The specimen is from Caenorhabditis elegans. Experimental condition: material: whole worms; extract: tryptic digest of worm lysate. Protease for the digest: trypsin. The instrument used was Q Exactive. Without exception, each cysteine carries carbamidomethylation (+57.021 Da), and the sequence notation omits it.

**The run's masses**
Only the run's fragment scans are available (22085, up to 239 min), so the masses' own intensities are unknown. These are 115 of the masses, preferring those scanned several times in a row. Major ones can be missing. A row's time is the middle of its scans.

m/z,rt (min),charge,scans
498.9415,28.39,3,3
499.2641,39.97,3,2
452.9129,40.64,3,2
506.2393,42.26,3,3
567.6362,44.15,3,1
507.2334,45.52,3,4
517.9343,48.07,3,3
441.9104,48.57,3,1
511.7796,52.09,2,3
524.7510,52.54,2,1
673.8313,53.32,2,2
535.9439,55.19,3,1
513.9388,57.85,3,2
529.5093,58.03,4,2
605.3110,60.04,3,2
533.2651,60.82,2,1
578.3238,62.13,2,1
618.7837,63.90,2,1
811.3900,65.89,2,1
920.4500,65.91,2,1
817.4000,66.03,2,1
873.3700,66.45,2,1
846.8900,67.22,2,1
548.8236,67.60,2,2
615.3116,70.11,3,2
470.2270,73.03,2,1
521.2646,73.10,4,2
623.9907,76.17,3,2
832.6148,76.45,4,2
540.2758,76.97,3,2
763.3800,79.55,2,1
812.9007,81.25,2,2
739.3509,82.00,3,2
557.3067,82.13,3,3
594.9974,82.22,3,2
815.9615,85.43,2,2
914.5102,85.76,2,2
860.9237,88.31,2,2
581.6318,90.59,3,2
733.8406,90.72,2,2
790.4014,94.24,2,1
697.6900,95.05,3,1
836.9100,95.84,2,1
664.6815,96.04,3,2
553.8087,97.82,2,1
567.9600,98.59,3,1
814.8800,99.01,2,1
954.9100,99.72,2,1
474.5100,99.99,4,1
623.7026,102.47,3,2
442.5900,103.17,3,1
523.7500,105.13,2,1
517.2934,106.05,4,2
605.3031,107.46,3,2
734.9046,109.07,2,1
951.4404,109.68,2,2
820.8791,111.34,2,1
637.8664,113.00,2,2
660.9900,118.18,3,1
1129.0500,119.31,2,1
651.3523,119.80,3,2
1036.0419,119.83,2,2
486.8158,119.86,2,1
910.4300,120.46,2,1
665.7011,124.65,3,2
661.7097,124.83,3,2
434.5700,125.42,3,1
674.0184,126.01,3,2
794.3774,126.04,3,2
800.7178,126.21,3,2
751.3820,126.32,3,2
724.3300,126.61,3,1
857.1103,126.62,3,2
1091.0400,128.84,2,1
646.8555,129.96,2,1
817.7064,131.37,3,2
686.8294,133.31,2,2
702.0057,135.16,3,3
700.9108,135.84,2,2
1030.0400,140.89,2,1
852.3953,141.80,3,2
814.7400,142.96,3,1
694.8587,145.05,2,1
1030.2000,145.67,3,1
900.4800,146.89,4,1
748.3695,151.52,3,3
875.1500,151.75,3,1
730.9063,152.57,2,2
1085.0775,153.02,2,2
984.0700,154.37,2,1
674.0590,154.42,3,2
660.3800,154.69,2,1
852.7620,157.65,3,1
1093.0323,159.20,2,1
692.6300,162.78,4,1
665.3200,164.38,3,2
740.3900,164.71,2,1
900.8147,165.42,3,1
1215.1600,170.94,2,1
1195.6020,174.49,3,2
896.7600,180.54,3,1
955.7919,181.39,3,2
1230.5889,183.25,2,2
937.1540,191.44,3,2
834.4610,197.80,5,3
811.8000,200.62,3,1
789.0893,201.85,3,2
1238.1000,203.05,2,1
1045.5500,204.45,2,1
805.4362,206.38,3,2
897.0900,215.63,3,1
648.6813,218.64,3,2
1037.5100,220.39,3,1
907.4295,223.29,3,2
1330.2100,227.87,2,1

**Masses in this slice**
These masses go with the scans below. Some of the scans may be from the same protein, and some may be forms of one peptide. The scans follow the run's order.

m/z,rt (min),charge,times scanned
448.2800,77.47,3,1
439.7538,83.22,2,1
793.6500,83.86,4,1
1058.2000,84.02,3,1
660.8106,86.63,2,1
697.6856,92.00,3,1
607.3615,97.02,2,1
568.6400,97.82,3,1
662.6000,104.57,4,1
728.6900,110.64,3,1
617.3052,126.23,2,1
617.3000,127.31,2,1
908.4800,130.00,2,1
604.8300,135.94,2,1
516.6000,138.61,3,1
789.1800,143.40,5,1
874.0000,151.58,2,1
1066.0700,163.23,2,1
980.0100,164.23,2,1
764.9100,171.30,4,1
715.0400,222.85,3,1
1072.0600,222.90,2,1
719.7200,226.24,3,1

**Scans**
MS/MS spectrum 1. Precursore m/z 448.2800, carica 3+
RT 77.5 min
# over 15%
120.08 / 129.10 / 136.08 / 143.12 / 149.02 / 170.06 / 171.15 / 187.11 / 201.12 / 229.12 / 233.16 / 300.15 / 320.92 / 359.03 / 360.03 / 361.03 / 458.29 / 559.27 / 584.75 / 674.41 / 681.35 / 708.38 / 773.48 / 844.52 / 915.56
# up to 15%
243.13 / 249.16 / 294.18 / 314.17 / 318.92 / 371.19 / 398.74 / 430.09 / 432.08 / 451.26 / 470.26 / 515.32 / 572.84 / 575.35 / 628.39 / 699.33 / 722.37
First choice: VVDIAAVVQTAKK isolated at M+1
Confidence: 90%
Source protein: Putative cystathionine gamma-lyase 2 (cth-2, P55216)
Assigned peaks:
- y1-H2O, 129.10
- a2, 171.15
- b3, 314.17
- y9++, 458.29
- y5, 575.35
- y6, 674.41
- y7, 773.48
- y8, 844.52
- y9, 915.56

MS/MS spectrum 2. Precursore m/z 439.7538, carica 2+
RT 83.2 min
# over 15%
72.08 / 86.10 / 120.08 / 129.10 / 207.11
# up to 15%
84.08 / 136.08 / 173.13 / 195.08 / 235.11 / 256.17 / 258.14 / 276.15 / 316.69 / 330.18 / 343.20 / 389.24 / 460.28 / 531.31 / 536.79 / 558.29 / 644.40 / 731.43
First choice: FSLAAIEK
Confidence: 99%
Source protein: Protein ctg-1 (ctg-1, O17907)
Assigned peaks:
- imm(K-NH3), 84.08
- imm(L/I), 86.10
- imm(F), 120.08
- y1-H2O, 129.10
- a2, 207.11
- b2, 235.11
- LAA internal, 256.17
- y2-H2O, 258.14
- y2, 276.15
- b3-H2O, 330.18
- SLAA internal, 343.20
- y3, 389.24
- y4, 460.28
- y5, 531.31
- y6, 644.40
- y7, 731.43

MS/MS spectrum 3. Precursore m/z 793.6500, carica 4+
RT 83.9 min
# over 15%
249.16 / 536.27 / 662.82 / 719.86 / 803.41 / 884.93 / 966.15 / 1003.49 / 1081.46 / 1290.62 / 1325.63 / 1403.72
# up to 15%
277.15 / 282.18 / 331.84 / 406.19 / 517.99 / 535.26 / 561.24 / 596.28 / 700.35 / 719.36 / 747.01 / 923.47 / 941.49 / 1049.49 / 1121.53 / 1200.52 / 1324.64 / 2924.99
First choice: YLEANDRIESVLYPALPSHPQHEVHEK
Confidence: 90%
Source protein: Putative cystathionine gamma-lyase 2 (cth-2, P55216)
Assigned peaks:
- a2, 249.16
- b2, 277.15
- b3, 406.19
- b10++, 596.28
- y11++, 662.82
- y12++, 719.36
- y14++, 803.41
- y15++, 884.93
- y16++, 941.49
- b25+++, 966.15
- y8, 1003.49
- b11, 1290.62
- y11, 1324.64
- b12, 1403.72

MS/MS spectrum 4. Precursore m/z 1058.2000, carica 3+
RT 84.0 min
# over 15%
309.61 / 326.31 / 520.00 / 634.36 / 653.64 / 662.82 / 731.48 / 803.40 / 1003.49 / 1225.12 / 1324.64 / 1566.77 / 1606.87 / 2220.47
First choice: YLEANDRIESVLYPALPSHPQHEVHEK isolated at M+1
Confidence: 60%
Not ruled out: anything else, probability 40%
Source protein: Putative cystathionine gamma-lyase 2 (cth-2, P55216), if the peptide is right
Assigned peaks:
- y11++, 662.82
- y14++, 803.40
- y8, 1003.49
- y21-NH3++, 1225.12
- y11, 1324.64
- b13, 1566.77

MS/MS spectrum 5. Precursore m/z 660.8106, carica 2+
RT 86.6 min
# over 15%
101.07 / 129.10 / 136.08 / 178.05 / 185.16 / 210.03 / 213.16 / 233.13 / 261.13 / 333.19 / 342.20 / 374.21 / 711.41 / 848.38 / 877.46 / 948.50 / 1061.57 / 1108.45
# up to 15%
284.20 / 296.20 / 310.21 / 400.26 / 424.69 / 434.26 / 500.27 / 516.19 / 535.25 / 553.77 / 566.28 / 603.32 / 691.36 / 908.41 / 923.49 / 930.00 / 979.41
First choice: LVEMPSESDWK
Confidence: 99%
Source protein: Protein ctg-1 (ctg-1, O17907)
Assigned peaks:
- y1-H2O, 129.10
- a2, 185.16
- b2, 213.16
- y2, 333.19
- b3, 342.20
- y7++, 424.69
- PSESD internal, 516.19
- y4, 535.25
- y7, 848.38

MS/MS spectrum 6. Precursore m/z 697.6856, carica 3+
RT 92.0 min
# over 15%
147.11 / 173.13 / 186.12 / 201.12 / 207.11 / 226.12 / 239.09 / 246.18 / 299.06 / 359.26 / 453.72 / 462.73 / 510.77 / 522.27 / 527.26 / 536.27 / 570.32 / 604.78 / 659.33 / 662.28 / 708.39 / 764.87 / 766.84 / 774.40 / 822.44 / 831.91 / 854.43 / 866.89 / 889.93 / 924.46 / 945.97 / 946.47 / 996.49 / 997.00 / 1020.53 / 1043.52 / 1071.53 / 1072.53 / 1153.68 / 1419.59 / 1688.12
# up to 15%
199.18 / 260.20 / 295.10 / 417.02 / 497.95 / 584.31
First choice: VTIDDRHSFPTNSFDIVK
Confidence: 99%
Source protein: Translocon-associated protein subunit beta (trap-2, Q22169)
Assigned peaks:
- y1, 147.11
- a2, 173.13
- b2, 201.12
- y2, 246.18
- y3, 359.26
- b8-H2O++, 453.72
- b8++, 462.73
- y9++, 510.77
- b9-H2O++, 527.26
- b9++, 536.27
- y10++, 584.31
- PTNSFD internal, 662.28
- y6, 708.39
- y13++, 774.40
- y7, 822.44
- y14++, 831.91
- b15++, 866.89
- b8, 924.46
- y16++, 945.97
- y16++ M+1, 946.47
- y17++, 996.49
- y17++ M+1, 997.00
- y9, 1020.53
- b9, 1071.53
- b9 M+1, 1072.53

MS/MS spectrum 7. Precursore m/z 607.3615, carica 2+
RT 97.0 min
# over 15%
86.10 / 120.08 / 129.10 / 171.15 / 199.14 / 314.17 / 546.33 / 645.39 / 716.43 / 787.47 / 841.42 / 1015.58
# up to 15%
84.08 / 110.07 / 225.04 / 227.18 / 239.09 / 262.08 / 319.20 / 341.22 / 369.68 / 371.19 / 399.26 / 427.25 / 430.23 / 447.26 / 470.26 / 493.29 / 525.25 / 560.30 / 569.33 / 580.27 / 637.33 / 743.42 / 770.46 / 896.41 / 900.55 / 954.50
First choice: VVDIAAVVQTAK
Confidence: 99%
Source protein: Putative cystathionine gamma-lyase 2 (cth-2, P55216)
Assigned peaks:
- imm(K-NH3), 84.08
- imm(L/I), 86.10
- y1-H2O, 129.10
- a2, 171.15
- b2, 199.14
- b3, 314.17
- y3, 319.20
- AAVV internal, 341.22
- DIAA internal, 371.19
- a4, 399.26
- b4, 427.25
- y4-NH3, 430.23
- y4, 447.26
- y5, 546.33
- b6, 569.33
- y6, 645.39
- y7, 716.43
- y8, 787.47
- y9, 900.55
- y10, 1015.58

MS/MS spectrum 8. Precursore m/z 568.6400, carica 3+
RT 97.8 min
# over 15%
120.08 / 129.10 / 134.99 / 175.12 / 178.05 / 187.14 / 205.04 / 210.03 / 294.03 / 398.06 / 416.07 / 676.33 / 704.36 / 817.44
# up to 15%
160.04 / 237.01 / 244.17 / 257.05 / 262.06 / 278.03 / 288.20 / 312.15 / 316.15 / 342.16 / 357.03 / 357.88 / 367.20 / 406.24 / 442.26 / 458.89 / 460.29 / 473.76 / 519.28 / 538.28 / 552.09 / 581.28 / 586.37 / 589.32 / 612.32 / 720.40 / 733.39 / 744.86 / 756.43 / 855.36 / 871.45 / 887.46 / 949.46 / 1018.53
First choice: LKAEINSMLDETALR
Confidence: 99%
Source protein: T-complex protein 11-like protein 1 (CELE_M05D6.2, G5ECL1)
Assigned peaks:
- y1, 175.12
- y2, 288.20
- y4, 460.29
- y5, 589.32
- y6, 704.36
- b7, 756.43
- y7, 817.44
- b8, 887.46

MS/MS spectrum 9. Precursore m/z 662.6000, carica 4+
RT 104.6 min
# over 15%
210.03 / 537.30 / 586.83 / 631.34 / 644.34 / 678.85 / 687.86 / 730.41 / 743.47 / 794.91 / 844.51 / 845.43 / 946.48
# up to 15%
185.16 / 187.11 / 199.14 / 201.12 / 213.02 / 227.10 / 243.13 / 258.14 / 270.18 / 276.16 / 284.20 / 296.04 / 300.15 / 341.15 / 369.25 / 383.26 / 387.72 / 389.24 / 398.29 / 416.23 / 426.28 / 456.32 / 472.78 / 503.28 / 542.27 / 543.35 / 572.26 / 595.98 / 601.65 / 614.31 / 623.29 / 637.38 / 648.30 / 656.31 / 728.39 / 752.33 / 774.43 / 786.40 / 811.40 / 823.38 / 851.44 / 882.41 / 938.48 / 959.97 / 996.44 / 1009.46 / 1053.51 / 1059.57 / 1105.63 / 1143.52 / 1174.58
First choice: RVAVPNHGLEVDSVDLTDVQNLEK
Confidence: 99%
Source protein: Putative cystathionine gamma-lyase 2 (cth-2, P55216)
Assigned peaks:
- SV internal, 187.11
- LE internal, 243.13
- y2-H2O, 258.14
- VAV internal, 270.18
- y2, 276.16
- GLE internal, 300.15
- b7++, 387.72
- y3, 389.24
- a4, 398.29
- b8++, 416.23
- b4, 426.28
- b9++, 472.78
- y4, 503.28
- b10++, 537.30
- b11++, 586.83
- b17+++, 601.65
- y5-NH3, 614.31
- y5, 631.34
- b6, 637.38
- b12++, 644.34
- b13-H2O++, 678.85
- b13++, 687.86
- b14-H2O++, 728.39
- y6, 730.41
- b7, 774.43
- b15-NH3++, 786.40
- b15++, 794.91
- y7, 845.43
- b16++, 851.44
- y8, 946.48
- y9, 1059.57
- y10, 1174.58

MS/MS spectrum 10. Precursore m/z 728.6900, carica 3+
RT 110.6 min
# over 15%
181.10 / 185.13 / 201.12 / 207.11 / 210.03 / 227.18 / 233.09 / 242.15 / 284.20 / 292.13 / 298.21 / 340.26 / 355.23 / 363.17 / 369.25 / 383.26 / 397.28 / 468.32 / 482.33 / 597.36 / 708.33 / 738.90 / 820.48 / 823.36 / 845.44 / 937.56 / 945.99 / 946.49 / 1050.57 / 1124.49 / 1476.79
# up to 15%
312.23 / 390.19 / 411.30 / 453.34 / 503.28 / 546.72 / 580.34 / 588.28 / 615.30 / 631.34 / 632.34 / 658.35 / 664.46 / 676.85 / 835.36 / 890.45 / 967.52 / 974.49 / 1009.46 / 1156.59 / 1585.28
First choice: KYGMEVDSVDLTDVQNLEK isolated at M+1
Confidence: 90%
Source protein: a variant or close relative of Putative cystathionine gamma-lyase 2 (cth-2, P55216)
Assigned peaks:
- y4, 503.28
- y5, 631.34
- y5 M+1, 632.34
- b6, 708.33
- b7, 823.36
- y7, 845.44
- b9, 1009.46
- b10, 1124.49
- y10-H2O, 1156.59

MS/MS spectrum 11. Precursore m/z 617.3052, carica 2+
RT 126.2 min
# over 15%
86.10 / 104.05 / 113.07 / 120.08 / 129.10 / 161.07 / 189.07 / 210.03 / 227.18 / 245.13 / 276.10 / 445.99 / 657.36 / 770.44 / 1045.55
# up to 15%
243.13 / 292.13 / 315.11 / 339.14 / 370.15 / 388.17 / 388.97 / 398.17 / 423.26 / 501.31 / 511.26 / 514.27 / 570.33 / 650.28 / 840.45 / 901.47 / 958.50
First choice: GMSGMISFYLK
Confidence: 99%
Source protein: Putative cystathionine gamma-lyase 2 (cth-2, P55216)
Assigned peaks:
- imm(L/I), 86.10
- imm(M), 104.05
- imm(F), 120.08
- y1-H2O, 129.10
- a2, 161.07
- b2, 189.07
- MI internal, 245.13
- b3, 276.10
- b4-H2O, 315.11
- SFY internal, 398.17
- y3, 423.26
- ISFY internal, 511.26
- y9-H2O++, 514.27
- y4, 570.33
- y5, 657.36
- y6, 770.44
- y8, 958.50
- y9, 1045.55

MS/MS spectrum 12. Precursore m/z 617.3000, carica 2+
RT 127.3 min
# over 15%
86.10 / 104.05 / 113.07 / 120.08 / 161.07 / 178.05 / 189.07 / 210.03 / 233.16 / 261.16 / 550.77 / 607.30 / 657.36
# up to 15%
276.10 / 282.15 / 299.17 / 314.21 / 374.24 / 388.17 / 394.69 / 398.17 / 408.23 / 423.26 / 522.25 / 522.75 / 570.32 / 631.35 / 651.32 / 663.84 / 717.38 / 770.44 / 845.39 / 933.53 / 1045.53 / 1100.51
The same precursor as scan 11. Shared peaks include scan 11's b2, b3, y3, y4, y5, y6 and y9.
First choice: GMSGMISFYLK
Confidence: 90%
Source protein: Putative cystathionine gamma-lyase 2 (cth-2, P55216)
Assigned peaks:
- imm(L/I), 86.10
- imm(M), 104.05
- imm(F), 120.08
- a2, 161.07
- b2, 189.07
- b3, 276.10
- SFY internal, 398.17
- y3, 423.26
- y4, 570.32
- y5, 657.36
- y6, 770.44
- y9, 1045.53

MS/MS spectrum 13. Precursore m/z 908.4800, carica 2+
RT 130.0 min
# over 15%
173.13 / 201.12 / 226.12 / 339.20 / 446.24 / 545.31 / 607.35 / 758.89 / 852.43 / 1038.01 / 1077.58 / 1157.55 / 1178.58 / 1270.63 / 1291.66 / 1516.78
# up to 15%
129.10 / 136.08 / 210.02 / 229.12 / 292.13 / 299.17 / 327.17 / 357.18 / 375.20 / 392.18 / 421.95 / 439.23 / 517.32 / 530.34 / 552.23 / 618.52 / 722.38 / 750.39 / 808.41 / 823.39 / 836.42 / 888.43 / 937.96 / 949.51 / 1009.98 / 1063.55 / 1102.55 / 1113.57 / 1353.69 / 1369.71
First choice: SIVPQIDNLNDGYVLR
Confidence: 99%
Source protein: Protein ctg-1 (ctg-1, O17907)
Assigned peaks:
- imm(Y), 136.08
- a2, 173.13
- b2, 201.12
- PQ internal, 226.12
- ID internal, 229.12
- PQI internal, 339.20
- QID internal, 357.18
- y5, 607.35
- y6, 722.38
- y13++, 758.89
- y14++, 808.41
- y7, 836.42
- y8, 949.51
- y9, 1063.55
- y10, 1178.58
- y11, 1291.66
- y13, 1516.78

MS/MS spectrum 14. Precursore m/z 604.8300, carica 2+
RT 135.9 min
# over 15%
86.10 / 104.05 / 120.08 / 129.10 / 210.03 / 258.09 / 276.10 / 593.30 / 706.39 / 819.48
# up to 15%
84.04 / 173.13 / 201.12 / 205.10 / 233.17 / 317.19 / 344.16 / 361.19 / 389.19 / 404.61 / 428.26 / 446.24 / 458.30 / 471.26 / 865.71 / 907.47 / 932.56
First choice: not identified

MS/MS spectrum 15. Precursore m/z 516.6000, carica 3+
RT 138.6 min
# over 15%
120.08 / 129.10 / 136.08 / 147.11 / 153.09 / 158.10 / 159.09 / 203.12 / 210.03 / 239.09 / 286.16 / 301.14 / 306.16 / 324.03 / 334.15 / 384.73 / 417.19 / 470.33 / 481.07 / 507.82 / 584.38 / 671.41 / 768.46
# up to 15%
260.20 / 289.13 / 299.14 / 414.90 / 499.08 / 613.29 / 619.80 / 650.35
First choice: MVWFESPSNPLLK
Confidence: 99%
Source protein: Putative cystathionine gamma-lyase 2 (cth-2, P55216)
Assigned peaks:
- imm(F), 120.08
- y1-H2O, 129.10
- y1, 147.11
- imm(W), 159.09
- a2, 203.12
- y2, 260.20
- VW internal, 286.16
- WF-CO internal, 306.16
- WF internal, 334.15
- y7++, 384.73
- b3, 417.19
- y4, 470.33
- y5, 584.38
- y6, 671.41
- y7, 768.46

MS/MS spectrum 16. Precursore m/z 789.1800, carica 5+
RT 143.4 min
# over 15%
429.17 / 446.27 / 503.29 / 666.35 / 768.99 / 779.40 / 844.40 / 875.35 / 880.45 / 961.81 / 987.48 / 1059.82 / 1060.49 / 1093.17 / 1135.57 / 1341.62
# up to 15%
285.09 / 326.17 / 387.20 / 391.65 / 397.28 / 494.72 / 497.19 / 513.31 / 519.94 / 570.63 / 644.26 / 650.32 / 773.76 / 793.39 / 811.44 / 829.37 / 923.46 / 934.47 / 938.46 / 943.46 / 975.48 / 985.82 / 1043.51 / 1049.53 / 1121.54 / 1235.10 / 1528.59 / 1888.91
First choice: HCQAFSSGLAASSAVINLLNHGDHIVCSDDVYGGTIR
Confidence: 90%
Source protein: a variant or close relative of Putative cystathionine gamma-lyase 2 (cth-2, P55216)
Assigned peaks:
- b8-H2O++, 429.17
- y4, 446.27
- b9++, 494.72
- b4, 497.19
- y5, 503.29
- b5, 644.26
- y6, 666.35
- b8, 875.35
- y8, 880.45
- y27+++, 961.81
- b30+++, 1059.82
- y12, 1341.62

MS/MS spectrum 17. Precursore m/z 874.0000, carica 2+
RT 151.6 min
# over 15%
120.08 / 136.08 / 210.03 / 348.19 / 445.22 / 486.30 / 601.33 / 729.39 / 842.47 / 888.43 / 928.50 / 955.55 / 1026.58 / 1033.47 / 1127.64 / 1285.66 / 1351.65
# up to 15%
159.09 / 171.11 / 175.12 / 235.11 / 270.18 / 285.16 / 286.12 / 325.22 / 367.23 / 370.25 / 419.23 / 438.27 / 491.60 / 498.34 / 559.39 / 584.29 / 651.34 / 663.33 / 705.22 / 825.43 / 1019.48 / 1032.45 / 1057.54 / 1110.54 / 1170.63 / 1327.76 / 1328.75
First choice: IAYASITAILQDPITR isolated at M+1
Confidence: 99%
Source protein: Protein ctg-1 (ctg-1, O17907)
Assigned peaks:
- imm(Y), 136.08
- y1, 175.12
- AY internal, 235.11
- b3, 348.19
- b4, 419.23
- y4, 486.30
- y5-NH3, 584.29
- y5, 601.33
- y6, 729.39
- y7, 842.47
- y8, 955.55
- y9, 1026.58
- y10, 1127.64
- y12, 1327.76

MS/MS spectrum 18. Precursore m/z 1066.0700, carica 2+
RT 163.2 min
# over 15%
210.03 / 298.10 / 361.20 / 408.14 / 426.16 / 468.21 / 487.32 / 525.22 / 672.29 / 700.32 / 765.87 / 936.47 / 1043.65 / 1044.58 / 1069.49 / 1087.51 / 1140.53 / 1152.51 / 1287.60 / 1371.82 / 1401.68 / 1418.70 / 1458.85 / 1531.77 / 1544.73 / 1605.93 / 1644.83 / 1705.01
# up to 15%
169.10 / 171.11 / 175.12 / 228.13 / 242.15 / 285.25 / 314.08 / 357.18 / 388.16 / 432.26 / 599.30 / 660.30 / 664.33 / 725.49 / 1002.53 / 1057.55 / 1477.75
First choice: HCQVFSSGLAATSAIINLLK isolated at M+1
Confidence: 90%
Source protein: Putative cystathionine gamma-lyase 2 (cth-2, P55216)
Assigned peaks:
- GL internal, 171.11
- QV internal, 228.13
- GLA internal, 242.15
- b2, 298.10
- CQV internal, 388.16
- b3-H2O, 408.14
- b3, 426.16
- y4, 487.32
- b4, 525.22
- b5, 672.29
- b14-H2O++, 700.32
- b15++, 765.87
- y10, 1043.65
- b10-H2O, 1069.49
- b10, 1087.51
- b11-H2O, 1140.53
- y14, 1371.82
- y15, 1458.85
- y16, 1605.93
- y17, 1705.01

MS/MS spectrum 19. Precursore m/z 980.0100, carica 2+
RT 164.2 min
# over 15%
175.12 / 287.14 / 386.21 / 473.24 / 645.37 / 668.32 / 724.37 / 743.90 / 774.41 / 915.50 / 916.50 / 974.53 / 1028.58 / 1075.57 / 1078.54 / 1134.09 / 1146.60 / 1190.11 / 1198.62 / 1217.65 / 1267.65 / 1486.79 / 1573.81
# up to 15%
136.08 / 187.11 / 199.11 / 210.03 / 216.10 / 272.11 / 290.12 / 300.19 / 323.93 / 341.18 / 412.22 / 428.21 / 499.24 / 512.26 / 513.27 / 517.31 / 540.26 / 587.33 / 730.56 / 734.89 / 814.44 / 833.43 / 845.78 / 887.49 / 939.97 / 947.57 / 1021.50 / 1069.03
First choice: [+42.0106]-MLVSPTAAATSIEQQTIR
Confidence: 99%
Source protein: Protein ctg-1 (ctg-1, O17907)
Assigned peaks:
- y1, 175.12
- VS internal, 187.11
- b2, 287.14
- LVS internal, 300.19
- b3, 386.21
- PTAAA internal, 412.22
- b4, 473.24
- y4, 517.31
- y5, 645.37
- b7-H2O, 724.37
- y14-H2O++, 734.89
- y14++, 743.90
- y6, 774.41
- y7, 887.49
- y8, 974.53
- y9, 1075.57
- y10, 1146.60
- y11, 1217.65
- y14, 1486.79
- y15, 1573.81

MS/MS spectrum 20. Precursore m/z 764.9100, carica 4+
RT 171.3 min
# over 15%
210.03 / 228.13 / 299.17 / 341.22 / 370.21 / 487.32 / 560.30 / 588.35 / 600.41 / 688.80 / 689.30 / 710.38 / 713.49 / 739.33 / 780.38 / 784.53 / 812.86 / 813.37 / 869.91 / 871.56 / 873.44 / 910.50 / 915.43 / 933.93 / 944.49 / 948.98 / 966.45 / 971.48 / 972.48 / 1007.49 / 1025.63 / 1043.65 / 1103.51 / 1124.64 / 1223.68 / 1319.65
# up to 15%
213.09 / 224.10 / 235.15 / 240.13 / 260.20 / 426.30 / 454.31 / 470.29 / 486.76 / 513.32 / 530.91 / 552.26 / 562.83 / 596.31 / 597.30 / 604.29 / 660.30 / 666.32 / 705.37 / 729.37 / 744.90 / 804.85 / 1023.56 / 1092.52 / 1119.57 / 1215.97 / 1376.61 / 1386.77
First choice: NLAALEDAKHCQVFSSGLAATSAIINLLK isolated at M+1
Confidence: 70%
Not ruled out: NLAALEDAKHCQ[+0.9840]VFSSGLAATSAIINLLK, probability 20%
The 1 Da shift has two readings: isotope or deamidation.
Source protein: Putative cystathionine gamma-lyase 2 (cth-2, P55216)
Assigned peaks, taking the likeliest candidate:
- b2, 228.13
- y2, 260.20
- b3, 299.17
- IIN internal, 341.22
- b4, 370.21
- IINL internal, 454.31
- y4-NH3, 470.29
- y4, 487.32
- y10-H2O++, 513.32
- y5, 600.41
- y6, 713.49
- b8-H2O, 780.38
- y7, 784.53
- y8, 871.56
- b18++, 971.48
- y10-H2O, 1025.63
- y10, 1043.65

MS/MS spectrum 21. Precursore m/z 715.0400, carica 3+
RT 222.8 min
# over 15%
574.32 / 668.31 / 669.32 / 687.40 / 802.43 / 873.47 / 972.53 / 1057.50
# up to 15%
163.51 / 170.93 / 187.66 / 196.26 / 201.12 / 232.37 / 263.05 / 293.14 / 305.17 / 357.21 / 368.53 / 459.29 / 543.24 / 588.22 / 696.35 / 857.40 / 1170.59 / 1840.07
First choice: ISVGIEDLDDLVADLDQALK isolated at M+1
Confidence: 90%
Source protein: Putative cystathionine gamma-lyase 2 (cth-2, P55216)
Assigned peaks:
- b2, 201.12
- b4, 357.21
- y4, 459.29
- y5, 574.32
- y6, 687.40
- b7-H2O, 696.35
- y7, 802.43
- y8, 873.47
- y9, 972.53
- b10, 1057.50
- b11, 1170.59

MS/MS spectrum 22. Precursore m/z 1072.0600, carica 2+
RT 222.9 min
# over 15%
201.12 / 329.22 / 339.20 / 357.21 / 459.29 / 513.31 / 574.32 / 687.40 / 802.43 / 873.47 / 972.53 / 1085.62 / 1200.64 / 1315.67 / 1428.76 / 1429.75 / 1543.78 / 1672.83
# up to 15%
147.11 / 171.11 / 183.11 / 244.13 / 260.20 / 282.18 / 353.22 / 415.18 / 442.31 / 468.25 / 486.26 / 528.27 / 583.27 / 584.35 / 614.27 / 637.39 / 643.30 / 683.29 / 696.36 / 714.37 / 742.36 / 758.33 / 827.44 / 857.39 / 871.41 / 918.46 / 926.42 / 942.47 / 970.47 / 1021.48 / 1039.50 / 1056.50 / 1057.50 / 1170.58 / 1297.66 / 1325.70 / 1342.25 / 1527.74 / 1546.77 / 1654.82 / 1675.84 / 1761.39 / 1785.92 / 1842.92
First choice: ISVGIEDLDDLVADLDQALK isolated at M+1
Confidence: 99%
Source protein: Putative cystathionine gamma-lyase 2 (cth-2, P55216)
Assigned peaks:
- y1, 147.11
- GI internal, 171.11
- b2-H2O, 183.11
- b2, 201.12
- SVG internal, 244.13
- y2, 260.20
- b3-H2O, 282.18
- a4, 329.22
- b4-H2O, 339.20
- b4, 357.21
- GIED internal, 415.18
- y4, 459.29
- y5, 574.32
- y6, 687.40
- b7-H2O, 696.36
- b7, 714.37
- y7, 802.43
- b8, 827.44
- y8, 873.47
- b9, 942.47
- y9, 972.53
- b10-H2O, 1039.50
- b10, 1057.50
- y10, 1085.62
- b11, 1170.58
- y11, 1200.64
- y12-H2O, 1297.66
- y12, 1315.67
- y13, 1428.76
- y14, 1543.78
- y15-H2O, 1654.82
- y15, 1672.83
- y16, 1785.92
- y17, 1842.92

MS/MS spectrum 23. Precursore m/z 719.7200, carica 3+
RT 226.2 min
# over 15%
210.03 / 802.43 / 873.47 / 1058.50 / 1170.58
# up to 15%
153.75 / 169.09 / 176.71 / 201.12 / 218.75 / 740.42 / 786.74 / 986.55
First choice: ISVGIEDLDDLIADLDQALK isolated at M+1
Confidence: 60%
Not ruled out: anything else, probability 40%
Source protein: a variant or close relative of Putative cystathionine gamma-lyase 2 (cth-2, P55216), if the peptide is right
Assigned peaks:
- b2, 201.12
- y7, 802.43
- y8, 873.47
- y9, 986.55
- b11, 1170.58

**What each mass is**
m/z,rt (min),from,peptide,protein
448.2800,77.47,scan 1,VVDIAAVVQTAKK isolated at M+1,cth-2
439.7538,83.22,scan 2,FSLAAIEK,ctg-1
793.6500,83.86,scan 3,YLEANDRIESVLYPALPSHPQHEVHEK,cth-2
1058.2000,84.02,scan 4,YLEANDRIESVLYPALPSHPQHEVHEK isolated at M+1 (uncertain),"cth-2, if the peptide is right"
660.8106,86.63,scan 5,LVEMPSESDWK,ctg-1
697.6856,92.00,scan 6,VTIDDRHSFPTNSFDIVK,trap-2
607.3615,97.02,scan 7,VVDIAAVVQTAK,cth-2
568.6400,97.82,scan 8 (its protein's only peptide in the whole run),LKAEINSMLDETALR,T-complex protein 11-like protein 1 (G5ECL1) (rests on one peptide)
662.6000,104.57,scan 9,RVAVPNHGLEVDSVDLTDVQNLEK,cth-2
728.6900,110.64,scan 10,KYGMEVDSVDLTDVQNLEK isolated at M+1,a variant or close relative of cth-2
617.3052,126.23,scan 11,GMSGMISFYLK,cth-2
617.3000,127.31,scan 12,GMSGMISFYLK,cth-2
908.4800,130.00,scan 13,SIVPQIDNLNDGYVLR,ctg-1
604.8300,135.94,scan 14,unassigned,-
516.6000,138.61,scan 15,MVWFESPSNPLLK,cth-2
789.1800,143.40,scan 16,HCQAFSSGLAASSAVINLLNHGDHIVCSDDVYGGTIR,a variant or close relative of cth-2
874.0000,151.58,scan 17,IAYASITAILQDPITR isolated at M+1,ctg-1
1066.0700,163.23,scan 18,HCQVFSSGLAATSAIINLLK isolated at M+1,cth-2
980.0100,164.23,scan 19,[+42.0106]-MLVSPTAAATSIEQQTIR,ctg-1
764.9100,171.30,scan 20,NLAALEDAKHCQVFSSGLAATSAIINLLK isolated at M+1 (uncertain),cth-2
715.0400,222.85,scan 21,ISVGIEDLDDLVADLDQALK isolated at M+1,cth-2
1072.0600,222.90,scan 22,ISVGIEDLDDLVADLDQALK isolated at M+1,cth-2
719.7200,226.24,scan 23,ISVGIEDLDDLIADLDQALK isolated at M+1 (uncertain),"a variant or close relative of cth-2, if the peptide is right"

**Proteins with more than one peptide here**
- Scans 1, 3, 7, 9, 10, 11, 12, 15, 16, 18, 20, 21 and 22: 11 peptides of Putative cystathionine gamma-lyase 2 (cth-2, P55216) or of its close relatives. Scans 4 and 23 may belong here too.
- Scans 2, 5, 13, 17 and 19: 5 peptides of Protein ctg-1 (ctg-1, O17907). These scans cover residues 1-18, 22-37, 119-126 and 197-223 of its 383 residues.